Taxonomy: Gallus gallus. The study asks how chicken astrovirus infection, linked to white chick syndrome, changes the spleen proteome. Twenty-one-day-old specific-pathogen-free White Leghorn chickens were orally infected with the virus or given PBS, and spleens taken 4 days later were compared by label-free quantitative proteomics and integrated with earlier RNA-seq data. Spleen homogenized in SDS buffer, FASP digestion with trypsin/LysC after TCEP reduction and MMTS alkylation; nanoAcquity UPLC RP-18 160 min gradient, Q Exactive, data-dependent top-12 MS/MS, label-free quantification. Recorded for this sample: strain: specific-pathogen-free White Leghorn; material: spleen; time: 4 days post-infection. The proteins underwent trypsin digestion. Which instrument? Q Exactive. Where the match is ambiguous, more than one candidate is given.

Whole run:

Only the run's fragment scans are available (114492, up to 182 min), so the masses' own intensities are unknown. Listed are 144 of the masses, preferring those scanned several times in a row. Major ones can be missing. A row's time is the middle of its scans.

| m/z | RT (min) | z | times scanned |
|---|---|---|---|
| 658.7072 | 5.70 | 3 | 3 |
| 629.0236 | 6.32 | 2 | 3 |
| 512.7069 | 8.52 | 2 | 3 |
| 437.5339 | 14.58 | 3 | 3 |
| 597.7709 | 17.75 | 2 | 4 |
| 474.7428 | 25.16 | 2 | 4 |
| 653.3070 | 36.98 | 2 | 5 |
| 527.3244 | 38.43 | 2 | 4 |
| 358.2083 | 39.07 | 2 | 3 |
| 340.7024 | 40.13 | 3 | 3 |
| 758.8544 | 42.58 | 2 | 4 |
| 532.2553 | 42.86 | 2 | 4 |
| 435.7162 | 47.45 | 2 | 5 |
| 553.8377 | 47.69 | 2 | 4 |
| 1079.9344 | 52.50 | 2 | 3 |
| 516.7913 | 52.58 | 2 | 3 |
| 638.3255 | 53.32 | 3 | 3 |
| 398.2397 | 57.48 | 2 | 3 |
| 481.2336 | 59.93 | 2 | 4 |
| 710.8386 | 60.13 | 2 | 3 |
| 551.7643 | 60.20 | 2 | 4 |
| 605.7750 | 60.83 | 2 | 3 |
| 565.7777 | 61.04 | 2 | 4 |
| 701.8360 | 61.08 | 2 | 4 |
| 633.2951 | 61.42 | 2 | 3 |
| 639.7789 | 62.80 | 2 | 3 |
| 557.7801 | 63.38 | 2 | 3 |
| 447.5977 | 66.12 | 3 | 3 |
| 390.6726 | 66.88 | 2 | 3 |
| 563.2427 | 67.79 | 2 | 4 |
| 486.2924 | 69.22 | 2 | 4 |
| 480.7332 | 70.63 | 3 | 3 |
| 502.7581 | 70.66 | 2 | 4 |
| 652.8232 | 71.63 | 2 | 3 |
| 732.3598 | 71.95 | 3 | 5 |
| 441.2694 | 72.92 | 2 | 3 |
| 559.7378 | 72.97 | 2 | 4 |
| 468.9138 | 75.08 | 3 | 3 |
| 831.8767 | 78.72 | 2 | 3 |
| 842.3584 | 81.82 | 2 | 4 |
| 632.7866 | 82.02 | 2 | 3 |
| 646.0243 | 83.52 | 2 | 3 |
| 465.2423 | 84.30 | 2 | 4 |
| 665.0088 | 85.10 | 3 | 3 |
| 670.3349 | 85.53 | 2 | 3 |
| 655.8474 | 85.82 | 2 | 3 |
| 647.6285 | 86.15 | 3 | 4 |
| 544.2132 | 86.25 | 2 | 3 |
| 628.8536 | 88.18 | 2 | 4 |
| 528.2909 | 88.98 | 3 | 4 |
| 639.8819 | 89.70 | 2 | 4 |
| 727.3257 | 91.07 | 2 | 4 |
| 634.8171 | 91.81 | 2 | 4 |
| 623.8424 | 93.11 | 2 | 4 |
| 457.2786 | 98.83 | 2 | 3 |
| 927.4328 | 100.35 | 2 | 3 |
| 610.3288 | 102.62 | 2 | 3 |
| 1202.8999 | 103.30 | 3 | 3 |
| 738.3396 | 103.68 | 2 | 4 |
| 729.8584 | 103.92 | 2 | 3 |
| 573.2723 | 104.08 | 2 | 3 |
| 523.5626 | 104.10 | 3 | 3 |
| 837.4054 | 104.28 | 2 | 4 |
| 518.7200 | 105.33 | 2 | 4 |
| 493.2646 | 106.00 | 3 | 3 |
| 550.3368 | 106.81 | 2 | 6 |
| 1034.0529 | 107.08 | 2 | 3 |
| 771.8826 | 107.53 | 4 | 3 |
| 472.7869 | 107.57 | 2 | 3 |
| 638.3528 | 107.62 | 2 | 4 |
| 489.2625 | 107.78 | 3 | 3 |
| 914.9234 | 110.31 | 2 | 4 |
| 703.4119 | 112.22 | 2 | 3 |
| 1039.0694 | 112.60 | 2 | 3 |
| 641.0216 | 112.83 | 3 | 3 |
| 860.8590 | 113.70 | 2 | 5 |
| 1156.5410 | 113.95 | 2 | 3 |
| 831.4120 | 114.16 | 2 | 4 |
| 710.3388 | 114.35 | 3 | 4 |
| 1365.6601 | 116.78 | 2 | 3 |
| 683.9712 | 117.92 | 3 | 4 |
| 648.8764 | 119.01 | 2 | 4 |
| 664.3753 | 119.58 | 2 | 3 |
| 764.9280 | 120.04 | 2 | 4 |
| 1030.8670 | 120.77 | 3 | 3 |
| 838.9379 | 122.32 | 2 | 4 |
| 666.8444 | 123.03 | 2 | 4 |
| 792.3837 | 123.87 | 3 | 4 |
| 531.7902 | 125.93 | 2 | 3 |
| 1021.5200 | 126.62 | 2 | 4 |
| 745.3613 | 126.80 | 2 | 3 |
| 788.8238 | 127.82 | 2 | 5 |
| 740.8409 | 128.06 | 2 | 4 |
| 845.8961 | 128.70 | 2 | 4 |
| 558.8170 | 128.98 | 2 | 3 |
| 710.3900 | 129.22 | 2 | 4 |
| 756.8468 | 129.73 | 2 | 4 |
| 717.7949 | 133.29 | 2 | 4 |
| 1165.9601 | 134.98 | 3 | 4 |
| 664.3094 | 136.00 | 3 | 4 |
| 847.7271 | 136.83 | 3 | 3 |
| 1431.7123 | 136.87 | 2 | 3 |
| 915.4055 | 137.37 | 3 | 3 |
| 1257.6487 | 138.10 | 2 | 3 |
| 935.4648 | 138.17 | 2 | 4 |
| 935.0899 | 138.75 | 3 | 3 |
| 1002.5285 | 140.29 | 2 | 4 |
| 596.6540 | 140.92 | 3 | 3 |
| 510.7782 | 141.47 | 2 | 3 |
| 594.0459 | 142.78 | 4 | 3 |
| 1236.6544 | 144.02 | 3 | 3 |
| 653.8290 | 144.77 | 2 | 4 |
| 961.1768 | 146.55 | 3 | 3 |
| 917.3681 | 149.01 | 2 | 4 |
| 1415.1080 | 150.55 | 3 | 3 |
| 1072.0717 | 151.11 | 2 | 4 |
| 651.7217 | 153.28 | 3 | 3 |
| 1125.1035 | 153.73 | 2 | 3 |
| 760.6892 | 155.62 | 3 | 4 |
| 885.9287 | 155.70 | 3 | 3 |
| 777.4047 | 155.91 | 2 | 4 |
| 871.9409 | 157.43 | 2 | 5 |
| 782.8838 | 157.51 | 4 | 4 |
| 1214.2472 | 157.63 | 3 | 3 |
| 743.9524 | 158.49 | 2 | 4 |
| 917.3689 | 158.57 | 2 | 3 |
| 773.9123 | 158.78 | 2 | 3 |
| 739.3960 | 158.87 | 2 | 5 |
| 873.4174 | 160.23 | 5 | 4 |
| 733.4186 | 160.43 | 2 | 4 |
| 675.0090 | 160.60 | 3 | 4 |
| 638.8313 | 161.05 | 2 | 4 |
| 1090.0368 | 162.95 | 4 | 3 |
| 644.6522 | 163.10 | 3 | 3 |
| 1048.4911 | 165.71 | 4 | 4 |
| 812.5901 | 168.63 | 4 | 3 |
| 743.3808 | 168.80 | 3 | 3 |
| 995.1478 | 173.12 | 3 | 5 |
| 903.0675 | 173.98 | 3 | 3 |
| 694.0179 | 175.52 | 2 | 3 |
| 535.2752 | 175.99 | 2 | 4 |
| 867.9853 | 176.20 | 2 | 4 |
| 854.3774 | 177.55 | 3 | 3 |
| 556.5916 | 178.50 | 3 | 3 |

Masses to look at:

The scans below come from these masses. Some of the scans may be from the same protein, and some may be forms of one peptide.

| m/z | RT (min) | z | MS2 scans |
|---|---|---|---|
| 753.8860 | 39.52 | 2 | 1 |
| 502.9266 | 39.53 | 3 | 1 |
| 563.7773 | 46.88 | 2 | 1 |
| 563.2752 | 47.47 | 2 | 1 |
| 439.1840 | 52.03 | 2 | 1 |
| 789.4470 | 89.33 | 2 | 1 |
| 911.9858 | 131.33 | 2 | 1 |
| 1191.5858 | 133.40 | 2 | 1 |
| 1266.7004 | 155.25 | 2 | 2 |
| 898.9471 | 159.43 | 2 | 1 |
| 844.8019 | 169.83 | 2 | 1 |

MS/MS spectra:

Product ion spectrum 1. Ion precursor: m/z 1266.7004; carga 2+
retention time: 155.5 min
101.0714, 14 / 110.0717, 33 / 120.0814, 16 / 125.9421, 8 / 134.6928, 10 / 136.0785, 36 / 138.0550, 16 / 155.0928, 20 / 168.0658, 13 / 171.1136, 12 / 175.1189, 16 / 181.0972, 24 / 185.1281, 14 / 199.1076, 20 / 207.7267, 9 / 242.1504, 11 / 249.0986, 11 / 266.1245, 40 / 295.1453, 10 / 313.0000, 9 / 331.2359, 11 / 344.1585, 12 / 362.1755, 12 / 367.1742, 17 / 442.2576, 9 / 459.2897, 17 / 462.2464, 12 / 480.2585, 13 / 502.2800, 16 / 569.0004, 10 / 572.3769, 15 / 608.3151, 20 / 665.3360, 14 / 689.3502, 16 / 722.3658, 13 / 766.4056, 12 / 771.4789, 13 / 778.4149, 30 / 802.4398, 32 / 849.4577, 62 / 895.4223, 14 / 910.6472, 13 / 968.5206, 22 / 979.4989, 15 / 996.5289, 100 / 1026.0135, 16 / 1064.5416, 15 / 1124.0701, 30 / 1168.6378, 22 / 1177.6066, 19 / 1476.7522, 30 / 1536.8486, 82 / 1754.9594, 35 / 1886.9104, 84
Annotation: 331.2359 y(3); 459.2897 y(4); 572.3769 y(5); 771.4789 y(7); 1536.8486 y(14); 1754.9594 y(16); 266.1245 b(2); 367.1742 b(3); 480.2585 b(4); 608.3151 b(5); 665.3360 b(6); 778.4149 b(7); 849.4577 b(8); 996.5289 b(9); 442.2576 y(4)-NH3; 249.0986 b(2)-NH3; 462.2464 b(4)-H2O; 979.4989 b(9)-NH3; 171.1136 int GL; 185.1281 int LA; 242.1504 int LQ; 101.0714 immonium Q; 110.0717 immonium H; 120.0814 immonium F
Proposed peptides:
* HQTLQGLAFPLQLDAQQAIQALK | very strong
Protein: a variant or close relative of Twinfilin-2 (TWF2, Q5ZM35)

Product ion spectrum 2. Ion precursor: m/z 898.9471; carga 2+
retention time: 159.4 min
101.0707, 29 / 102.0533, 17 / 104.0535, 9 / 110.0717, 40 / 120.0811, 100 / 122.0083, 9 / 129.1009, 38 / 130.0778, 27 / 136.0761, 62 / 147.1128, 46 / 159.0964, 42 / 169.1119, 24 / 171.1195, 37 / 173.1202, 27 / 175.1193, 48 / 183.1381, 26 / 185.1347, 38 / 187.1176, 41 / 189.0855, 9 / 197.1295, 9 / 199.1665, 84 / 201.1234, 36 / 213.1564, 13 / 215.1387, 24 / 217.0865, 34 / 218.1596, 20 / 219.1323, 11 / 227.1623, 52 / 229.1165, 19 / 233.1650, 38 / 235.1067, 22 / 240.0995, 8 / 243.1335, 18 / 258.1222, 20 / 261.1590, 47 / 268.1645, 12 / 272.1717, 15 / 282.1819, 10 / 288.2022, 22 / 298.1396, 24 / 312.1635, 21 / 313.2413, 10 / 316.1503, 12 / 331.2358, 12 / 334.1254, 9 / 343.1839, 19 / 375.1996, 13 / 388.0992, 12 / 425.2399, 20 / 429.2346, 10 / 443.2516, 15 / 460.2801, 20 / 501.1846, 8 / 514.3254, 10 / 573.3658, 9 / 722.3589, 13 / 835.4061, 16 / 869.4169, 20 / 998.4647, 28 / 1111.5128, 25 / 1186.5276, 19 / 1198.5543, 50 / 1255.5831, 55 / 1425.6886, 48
Annotation: 147.1128 y(1); 331.2358 y(3); 460.2801 y(4); 573.3658 y(5); 722.3589 y(6); 869.4169 y(7); 998.4647 y(8); 1255.5831 y(10); 443.2516 b(4); 201.1234 y(2)-NH3; 425.2399 b(4)-H2O; 298.1396 int DTV-H2O; 316.1503 int DTV; 429.2346 int LDTV; 101.0707 immonium Q; 120.0811 immonium F
Proposed peptides:
* LLDTVEQEFC[Methylthio]LEIAK | very strong
Protein: Twinfilin-2 (TWF2, Q5ZM35)

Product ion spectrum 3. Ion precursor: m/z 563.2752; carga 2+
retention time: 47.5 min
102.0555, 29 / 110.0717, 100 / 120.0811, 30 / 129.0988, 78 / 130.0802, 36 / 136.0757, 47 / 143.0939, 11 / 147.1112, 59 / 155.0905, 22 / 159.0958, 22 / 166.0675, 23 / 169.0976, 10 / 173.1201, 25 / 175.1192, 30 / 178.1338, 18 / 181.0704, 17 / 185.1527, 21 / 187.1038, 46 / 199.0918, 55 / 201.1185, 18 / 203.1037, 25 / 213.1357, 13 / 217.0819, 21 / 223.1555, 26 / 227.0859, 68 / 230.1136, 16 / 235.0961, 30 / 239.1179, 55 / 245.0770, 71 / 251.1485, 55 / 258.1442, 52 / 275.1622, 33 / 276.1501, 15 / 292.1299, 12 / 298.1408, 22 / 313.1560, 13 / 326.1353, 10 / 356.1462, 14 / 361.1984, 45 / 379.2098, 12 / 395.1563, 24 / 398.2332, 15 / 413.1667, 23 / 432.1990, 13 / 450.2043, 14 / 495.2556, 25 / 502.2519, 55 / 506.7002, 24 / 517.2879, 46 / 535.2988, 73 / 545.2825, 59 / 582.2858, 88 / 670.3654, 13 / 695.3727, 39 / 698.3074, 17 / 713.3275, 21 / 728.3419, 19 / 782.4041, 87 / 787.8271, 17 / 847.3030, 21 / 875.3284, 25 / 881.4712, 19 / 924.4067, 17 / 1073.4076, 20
Annotation: 147.1112 y(1); 495.2556 y(4); 582.2858 y(5); 695.3727 y(6); 782.4041 y(7); 881.4712 y(8); 245.0770 b(2); 258.1442 y(2)-NH3; 326.1353 b(3)-H2O; 413.1667 b(4)-H2O; 102.0555 a(1); 217.0819 a(2); 136.0757 immonium Y
Proposed peptides:
* EDVSLSGYQK | very strong
Protein: Twinfilin-2 (TWF2, Q5ZM35)

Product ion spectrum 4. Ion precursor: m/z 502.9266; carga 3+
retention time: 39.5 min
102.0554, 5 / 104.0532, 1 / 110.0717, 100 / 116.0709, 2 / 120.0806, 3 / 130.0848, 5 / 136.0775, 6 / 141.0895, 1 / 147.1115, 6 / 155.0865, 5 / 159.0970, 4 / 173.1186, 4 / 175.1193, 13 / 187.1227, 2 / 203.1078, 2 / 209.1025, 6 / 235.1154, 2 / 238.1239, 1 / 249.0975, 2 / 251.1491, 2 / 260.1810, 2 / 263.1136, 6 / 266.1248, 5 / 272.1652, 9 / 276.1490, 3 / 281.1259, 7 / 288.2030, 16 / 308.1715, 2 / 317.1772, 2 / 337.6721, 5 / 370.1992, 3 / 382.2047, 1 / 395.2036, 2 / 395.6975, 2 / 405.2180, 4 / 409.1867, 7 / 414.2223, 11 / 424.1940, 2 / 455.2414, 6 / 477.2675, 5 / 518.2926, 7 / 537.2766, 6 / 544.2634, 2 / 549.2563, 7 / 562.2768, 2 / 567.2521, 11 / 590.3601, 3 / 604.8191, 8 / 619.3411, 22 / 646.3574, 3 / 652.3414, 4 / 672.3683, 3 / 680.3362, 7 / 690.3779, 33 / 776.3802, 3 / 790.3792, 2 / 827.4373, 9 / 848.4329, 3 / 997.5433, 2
Annotation: 175.1193 y(1); 288.2030 y(2); 518.2926 y(4); 619.3411 y(5); 690.3779 y(6); 827.4373 y(7); 414.2223 y(7) 2+; 997.5433 y(9); 455.2414 y(12) 3+; 281.1259 b(2); 409.1867 b(3); 567.2521 b(5); 680.3362 b(6); 672.3683 y(6)-H2O; 405.2180 y(7)-H2O 2+; 604.8191 y(11)-H2O 2+; 263.1136 b(2)-H2O; 116.0709 a(1); 652.3414 a(6); 209.1025 int HA; 251.1491 int IH; 266.1248 int HQ; 308.1715 int GIH; 424.1940 int HQTG; 102.0554 immonium E; 110.0717 immonium H
Proposed peptides:
* [Acetyl]-THQTGIHATTELR | very strong
Protein: Twinfilin-2 (TWF2, Q5ZM35)

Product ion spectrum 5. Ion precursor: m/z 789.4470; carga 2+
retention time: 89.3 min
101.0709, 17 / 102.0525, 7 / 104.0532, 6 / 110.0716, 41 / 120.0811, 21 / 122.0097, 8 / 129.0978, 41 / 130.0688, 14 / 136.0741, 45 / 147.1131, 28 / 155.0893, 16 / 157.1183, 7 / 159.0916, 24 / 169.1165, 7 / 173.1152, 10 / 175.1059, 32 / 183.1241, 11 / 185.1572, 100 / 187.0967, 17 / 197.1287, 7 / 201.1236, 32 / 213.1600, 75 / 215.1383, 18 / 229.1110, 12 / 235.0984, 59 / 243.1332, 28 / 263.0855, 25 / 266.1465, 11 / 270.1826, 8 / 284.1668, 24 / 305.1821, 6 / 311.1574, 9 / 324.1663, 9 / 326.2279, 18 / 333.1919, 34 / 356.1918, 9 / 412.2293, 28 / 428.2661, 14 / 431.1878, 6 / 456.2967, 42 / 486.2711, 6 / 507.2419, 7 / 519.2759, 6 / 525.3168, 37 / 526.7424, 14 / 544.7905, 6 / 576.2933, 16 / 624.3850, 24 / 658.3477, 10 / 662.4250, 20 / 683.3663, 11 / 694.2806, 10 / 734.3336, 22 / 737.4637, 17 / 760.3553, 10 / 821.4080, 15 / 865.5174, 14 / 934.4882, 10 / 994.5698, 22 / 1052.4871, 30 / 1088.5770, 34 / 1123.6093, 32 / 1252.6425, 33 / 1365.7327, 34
Annotation: 147.1131 y(1); 284.1668 y(2); 412.2293 y(4); 525.3168 y(5); 624.3850 y(6); 737.4637 y(7); 865.5174 y(8); 994.5698 y(9); 1123.6093 y(10); 1252.6425 y(11); 1365.7327 y(12); 683.3663 y(12) 2+; 213.1600 b(2); 270.1826 int VLG; 101.0709 immonium Q; 110.0716 immonium H
Proposed peptides:
* VIIEEEQLVLGAHK | very strong
Protein: Twinfilin-2 (TWF2, Q5ZM35)

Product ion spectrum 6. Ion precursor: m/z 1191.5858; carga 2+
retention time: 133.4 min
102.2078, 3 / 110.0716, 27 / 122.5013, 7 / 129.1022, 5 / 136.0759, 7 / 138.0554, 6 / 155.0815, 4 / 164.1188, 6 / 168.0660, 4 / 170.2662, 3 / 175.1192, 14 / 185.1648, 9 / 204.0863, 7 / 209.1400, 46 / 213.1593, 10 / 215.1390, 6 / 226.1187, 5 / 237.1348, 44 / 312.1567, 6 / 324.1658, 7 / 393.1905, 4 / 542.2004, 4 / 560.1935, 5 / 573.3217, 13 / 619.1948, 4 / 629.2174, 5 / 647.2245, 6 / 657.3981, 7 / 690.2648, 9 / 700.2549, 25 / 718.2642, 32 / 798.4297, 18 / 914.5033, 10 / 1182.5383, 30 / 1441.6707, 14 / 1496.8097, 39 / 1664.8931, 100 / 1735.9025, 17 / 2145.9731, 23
Annotation: 175.1192 y(1); 657.3981 y(5); 914.5033 y(7); 1496.8097 y(13); 1664.8931 y(15); 237.1348 b(2); 324.1658 b(3); 560.1935 b(5); 647.2245 b(6); 718.2642 b(7); 393.1905 b(4)-H2O; 629.2174 b(6)-H2O; 700.2549 b(7)-H2O; 209.1400 a(2); 690.2648 a(7); 215.1390 int LT; 110.0716 immonium H
Proposed peptides:
* HVSSC[Methylthio]SAPAPLTAAEQELQQIR | strong
Protein: Twinfilin-2 (TWF2, Q5ZM35)

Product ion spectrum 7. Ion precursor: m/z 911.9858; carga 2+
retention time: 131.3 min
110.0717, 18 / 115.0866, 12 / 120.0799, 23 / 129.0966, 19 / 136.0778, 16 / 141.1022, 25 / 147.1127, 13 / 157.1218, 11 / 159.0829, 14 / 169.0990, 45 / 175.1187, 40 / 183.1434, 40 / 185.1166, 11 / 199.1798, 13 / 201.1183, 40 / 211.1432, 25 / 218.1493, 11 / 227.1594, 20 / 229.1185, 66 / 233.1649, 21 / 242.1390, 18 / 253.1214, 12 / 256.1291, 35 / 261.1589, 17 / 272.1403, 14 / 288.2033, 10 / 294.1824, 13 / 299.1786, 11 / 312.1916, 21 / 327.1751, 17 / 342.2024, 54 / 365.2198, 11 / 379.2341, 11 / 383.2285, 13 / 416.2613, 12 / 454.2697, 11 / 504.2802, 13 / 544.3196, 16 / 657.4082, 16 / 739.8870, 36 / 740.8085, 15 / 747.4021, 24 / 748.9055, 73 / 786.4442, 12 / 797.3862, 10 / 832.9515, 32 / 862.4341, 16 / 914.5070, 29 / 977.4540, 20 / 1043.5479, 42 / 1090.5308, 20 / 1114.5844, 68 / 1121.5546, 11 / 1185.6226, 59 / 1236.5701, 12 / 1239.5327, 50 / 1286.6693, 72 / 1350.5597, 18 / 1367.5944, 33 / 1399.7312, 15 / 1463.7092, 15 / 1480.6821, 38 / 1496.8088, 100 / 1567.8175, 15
Against scan 6, this peptide measures about 559.20 Da lighter. The peaks in common include that scan's y(1), y(5), y(7) and y(13).
Annotation: 175.1187 y(1); 288.2033 y(2); 416.2613 y(3); 544.3196 y(4); 657.4082 y(5); 786.4442 y(6); 914.5070 y(7); 1043.5479 y(8); 1114.5844 y(9); 1185.6226 y(10); 1286.6693 y(11); 1496.8088 y(13); 748.9055 y(13) 2+; 832.9515 y(15) 2+; 256.1291 b(3); 141.1022 int AP-CO; 169.0990 int AP; 211.1432 int PL; 294.1824 int PLT-H2O; 312.1916 int PLT; 379.2341 int PAPL; 383.2285 int APLT
Proposed peptides:
* SAPAPLTAAEQELQQIR | very strong
Protein: Twinfilin-2 (TWF2, Q5ZM35)

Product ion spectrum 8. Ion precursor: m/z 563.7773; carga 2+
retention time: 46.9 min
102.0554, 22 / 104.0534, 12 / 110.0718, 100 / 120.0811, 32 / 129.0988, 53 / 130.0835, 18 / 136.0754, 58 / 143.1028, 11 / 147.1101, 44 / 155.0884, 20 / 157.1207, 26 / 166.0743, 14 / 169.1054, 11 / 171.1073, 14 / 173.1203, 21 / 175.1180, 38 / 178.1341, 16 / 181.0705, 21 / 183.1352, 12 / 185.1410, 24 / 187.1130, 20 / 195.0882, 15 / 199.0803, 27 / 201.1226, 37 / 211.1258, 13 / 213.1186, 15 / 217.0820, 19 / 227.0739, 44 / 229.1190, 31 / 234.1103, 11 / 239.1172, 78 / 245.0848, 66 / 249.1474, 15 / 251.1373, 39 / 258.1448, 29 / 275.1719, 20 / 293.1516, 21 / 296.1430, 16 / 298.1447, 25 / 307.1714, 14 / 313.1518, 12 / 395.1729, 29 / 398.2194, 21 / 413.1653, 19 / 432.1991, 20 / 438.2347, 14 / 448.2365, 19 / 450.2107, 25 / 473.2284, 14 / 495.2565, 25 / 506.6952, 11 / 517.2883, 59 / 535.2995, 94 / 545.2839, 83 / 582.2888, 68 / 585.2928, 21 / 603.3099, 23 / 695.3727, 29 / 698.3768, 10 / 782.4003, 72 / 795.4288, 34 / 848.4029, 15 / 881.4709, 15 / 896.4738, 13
Annotation: 275.1719 y(2); 438.2347 y(3); 495.2565 y(4); 582.2888 y(5); 695.3727 y(6); 782.4003 y(7); 881.4709 y(8); 258.1448 y(2)-NH3; 413.1653 b(4)-H2O; 102.0554 a(1); 217.0820 a(2); 136.0754 immonium Y
Proposed peptides:
* EDVSLSGYQK with an M+1 precursor | very strong
Protein: Twinfilin-2 (TWF2, Q5ZM35)

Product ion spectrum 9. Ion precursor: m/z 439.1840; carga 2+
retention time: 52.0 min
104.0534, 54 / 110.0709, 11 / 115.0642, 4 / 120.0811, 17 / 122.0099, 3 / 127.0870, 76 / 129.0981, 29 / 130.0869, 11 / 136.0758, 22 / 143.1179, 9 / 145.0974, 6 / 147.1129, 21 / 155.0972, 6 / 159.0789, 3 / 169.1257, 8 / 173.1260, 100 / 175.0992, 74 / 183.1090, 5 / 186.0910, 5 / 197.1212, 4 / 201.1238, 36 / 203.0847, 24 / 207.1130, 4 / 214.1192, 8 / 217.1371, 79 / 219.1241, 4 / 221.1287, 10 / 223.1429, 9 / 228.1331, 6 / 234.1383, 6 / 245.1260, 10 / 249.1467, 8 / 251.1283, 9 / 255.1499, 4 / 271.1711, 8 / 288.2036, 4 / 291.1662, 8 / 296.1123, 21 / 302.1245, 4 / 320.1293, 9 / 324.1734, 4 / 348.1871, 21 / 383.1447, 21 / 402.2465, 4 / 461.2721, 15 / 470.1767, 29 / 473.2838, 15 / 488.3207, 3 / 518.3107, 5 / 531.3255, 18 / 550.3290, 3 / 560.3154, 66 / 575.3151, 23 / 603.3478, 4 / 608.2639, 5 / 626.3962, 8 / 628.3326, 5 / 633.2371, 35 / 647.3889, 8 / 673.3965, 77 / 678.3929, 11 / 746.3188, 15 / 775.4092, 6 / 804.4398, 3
Annotation: 147.1129 y(1); 296.1123 y(2); 383.1447 y(3); 470.1767 y(4); 633.2371 y(5); 746.3188 y(6); 130.0869 y(1)-NH3; 217.1371 a(2); 104.0534 immonium M; 136.0758 immonium Y
Proposed peptides:
* MLYSSC[Methylthio]K | very strong
Protein: Twinfilin-2 (TWF2, Q5ZM35)

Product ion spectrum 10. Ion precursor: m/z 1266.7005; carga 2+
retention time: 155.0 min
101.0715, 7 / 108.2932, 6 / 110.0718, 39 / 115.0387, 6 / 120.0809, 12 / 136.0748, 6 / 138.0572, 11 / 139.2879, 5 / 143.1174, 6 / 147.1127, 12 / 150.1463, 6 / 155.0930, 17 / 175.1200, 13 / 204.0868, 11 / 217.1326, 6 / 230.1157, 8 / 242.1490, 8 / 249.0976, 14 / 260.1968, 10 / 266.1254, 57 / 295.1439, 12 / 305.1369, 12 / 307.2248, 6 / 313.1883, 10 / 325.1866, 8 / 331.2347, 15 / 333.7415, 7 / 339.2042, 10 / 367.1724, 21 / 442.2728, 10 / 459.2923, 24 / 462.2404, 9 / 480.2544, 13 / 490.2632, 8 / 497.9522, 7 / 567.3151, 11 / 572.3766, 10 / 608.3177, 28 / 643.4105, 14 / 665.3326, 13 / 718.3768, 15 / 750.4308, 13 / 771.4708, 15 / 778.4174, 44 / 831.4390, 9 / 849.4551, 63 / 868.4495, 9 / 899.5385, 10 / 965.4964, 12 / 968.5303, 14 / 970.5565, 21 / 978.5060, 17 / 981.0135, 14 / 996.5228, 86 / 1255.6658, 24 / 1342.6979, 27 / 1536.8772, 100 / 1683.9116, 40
The same precursor as scan 1. The peaks in common include that scan's b(7), b(8), b(9), y(3), y(4), y(5), y(7) and y(14).
Annotation: 147.1127 y(1); 260.1968 y(2); 331.2347 y(3); 459.2923 y(4); 572.3766 y(5); 643.4105 y(6); 771.4708 y(7); 899.5385 y(8); 970.5565 y(9); 1536.8772 y(14); 1683.9116 y(15); 266.1254 b(2); 367.1724 b(3); 480.2544 b(4); 608.3177 b(5); 665.3326 b(6); 778.4174 b(7); 849.4551 b(8); 996.5228 b(9); 981.0135 b(18) 2+; 442.2728 y(4)-NH3; 249.0976 b(2)-NH3; 462.2404 b(4)-H2O; 831.4390 b(8)-H2O; 978.5060 b(9)-H2O; 968.5303 a(9); 242.1490 int LQ; 313.1883 int QAI; 339.2042 int PLQ; 567.3151 int PLQLD; 101.0715 immonium Q; 110.0718 immonium H; 120.0809 immonium F
Proposed peptides:
* HQTLQGLAFPLQLDAQQAIQALK | very strong
Protein: a variant or close relative of Twinfilin-2 (TWF2, Q5ZM35)

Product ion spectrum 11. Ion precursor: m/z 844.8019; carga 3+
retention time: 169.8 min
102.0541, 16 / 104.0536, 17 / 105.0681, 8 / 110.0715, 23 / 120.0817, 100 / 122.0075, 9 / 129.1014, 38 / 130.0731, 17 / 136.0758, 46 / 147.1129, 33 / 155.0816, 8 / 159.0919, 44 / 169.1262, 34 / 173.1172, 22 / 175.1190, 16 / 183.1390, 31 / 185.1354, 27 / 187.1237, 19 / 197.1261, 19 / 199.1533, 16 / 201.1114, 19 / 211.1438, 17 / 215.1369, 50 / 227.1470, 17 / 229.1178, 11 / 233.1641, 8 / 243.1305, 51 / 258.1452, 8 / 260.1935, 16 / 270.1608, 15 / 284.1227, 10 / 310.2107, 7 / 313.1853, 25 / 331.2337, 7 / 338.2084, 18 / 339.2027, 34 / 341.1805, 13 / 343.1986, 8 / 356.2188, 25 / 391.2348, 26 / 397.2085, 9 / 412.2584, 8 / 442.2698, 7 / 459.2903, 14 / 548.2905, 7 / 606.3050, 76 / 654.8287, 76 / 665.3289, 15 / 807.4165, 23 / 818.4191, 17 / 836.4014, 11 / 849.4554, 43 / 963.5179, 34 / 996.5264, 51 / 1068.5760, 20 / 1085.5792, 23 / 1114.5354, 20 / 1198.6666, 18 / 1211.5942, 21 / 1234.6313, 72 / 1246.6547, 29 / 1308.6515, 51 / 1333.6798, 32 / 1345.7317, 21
Same neutral mass as scan 1, in a different charge state, but 14 min later. Shared peaks include scan 1's b(6), b(8), b(9), y(3) and y(4).
Annotation: 147.1129 y(1); 260.1935 y(2); 331.2337 y(3); 459.2903 y(4); 1085.5792 y(10); 1198.6666 y(11); 665.3289 b(6); 849.4554 b(8); 996.5264 b(9); 129.1014 y(1)-H2O; 442.2698 y(4)-NH3; 1068.5760 y(10)-NH3; 313.1853 int QAI; 339.2027 int PLQ; 343.1986 int QTL; 110.0715 immonium H; 120.0817 immonium F
Proposed peptides:
* HQTLQGLAFPLQLDAQQAIQALK | strong
Protein: a variant or close relative of Twinfilin-2 (TWF2, Q5ZM35)

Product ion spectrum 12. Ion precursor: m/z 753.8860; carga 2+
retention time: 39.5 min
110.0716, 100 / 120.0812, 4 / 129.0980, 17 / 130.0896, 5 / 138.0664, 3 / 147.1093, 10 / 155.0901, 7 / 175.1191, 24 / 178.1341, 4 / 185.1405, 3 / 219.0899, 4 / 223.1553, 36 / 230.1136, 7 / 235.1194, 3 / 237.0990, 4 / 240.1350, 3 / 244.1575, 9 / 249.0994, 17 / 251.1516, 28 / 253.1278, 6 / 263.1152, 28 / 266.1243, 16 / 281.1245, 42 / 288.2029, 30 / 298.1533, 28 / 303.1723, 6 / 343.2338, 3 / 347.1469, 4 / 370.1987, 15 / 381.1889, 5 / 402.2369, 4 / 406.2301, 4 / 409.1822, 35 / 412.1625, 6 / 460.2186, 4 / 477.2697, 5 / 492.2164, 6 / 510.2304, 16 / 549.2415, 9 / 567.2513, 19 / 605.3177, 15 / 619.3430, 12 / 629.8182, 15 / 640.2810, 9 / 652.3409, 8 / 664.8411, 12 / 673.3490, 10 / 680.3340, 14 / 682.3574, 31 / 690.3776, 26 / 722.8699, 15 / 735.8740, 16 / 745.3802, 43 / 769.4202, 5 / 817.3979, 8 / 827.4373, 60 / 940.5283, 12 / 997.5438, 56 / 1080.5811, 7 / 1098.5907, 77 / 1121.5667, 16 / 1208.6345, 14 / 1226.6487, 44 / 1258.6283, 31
Same neutral mass as scan 4, at another charge and at about the same time. Recurring here: scan 4's b(5), b(6), y(1), y(2), y(5), y(6), y(7) and y(9).
Annotation: 175.1191 y(1); 288.2029 y(2); 619.3430 y(5); 690.3776 y(6); 827.4373 y(7); 940.5283 y(8); 997.5438 y(9); 1098.5907 y(10); 1226.6487 y(11); 682.3574 y(12) 2+; 281.1245 b(2); 409.1822 b(3); 510.2304 b(4); 567.2513 b(5); 680.3340 b(6); 817.3979 b(7); 673.3490 y(6)-NH3; 1080.5811 y(10)-H2O; 1208.6345 y(11)-H2O; 605.3177 y(11)-NH3 2+; 263.1152 b(2)-H2O; 492.2164 b(4)-H2O; 549.2415 b(5)-H2O; 253.1278 a(2); 381.1889 a(3); 652.3409 a(6); 745.3802 parent-NH3 2+; 223.1553 int IH-CO; 230.1136 int QT; 251.1516 int IH; 266.1243 int HQ; 110.0716 immonium H
Proposed peptides:
* [Acetyl]-THQTGIHATTELR | very strong
Protein: Twinfilin-2 (TWF2, Q5ZM35)

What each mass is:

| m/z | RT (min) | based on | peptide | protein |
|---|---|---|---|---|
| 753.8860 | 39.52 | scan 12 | [Acetyl]-THQTGIHATTELR | TWF2 |
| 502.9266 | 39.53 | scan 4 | [Acetyl]-THQTGIHATTELR | TWF2 |
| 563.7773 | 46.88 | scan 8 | EDVSLSGYQK with an M+1 precursor | TWF2 |
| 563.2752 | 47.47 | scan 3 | EDVSLSGYQK | TWF2 |
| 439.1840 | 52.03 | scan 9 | MLYSSC[Methylthio]K | TWF2 |
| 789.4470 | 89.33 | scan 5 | VIIEEEQLVLGAHK | TWF2 |
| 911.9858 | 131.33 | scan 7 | SAPAPLTAAEQELQQIR | TWF2 |
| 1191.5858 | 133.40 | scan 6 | HVSSC[Methylthio]SAPAPLTAAEQELQQIR | TWF2 |
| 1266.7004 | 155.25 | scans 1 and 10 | HQTLQGLAFPLQLDAQQAIQALK | a variant or close relative of TWF2 |
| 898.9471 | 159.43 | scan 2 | LLDTVEQEFC[Methylthio]LEIAK | TWF2 |
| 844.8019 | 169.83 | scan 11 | HQTLQGLAFPLQLDAQQAIQALK | a variant or close relative of TWF2 |

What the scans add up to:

- Scans 1, 2, 3, 4, 5, 6, 7, 8, 9, 10, 11 and 12: 8 peptides of Twinfilin-2 (TWF2, Q5ZM35) or of its close relatives.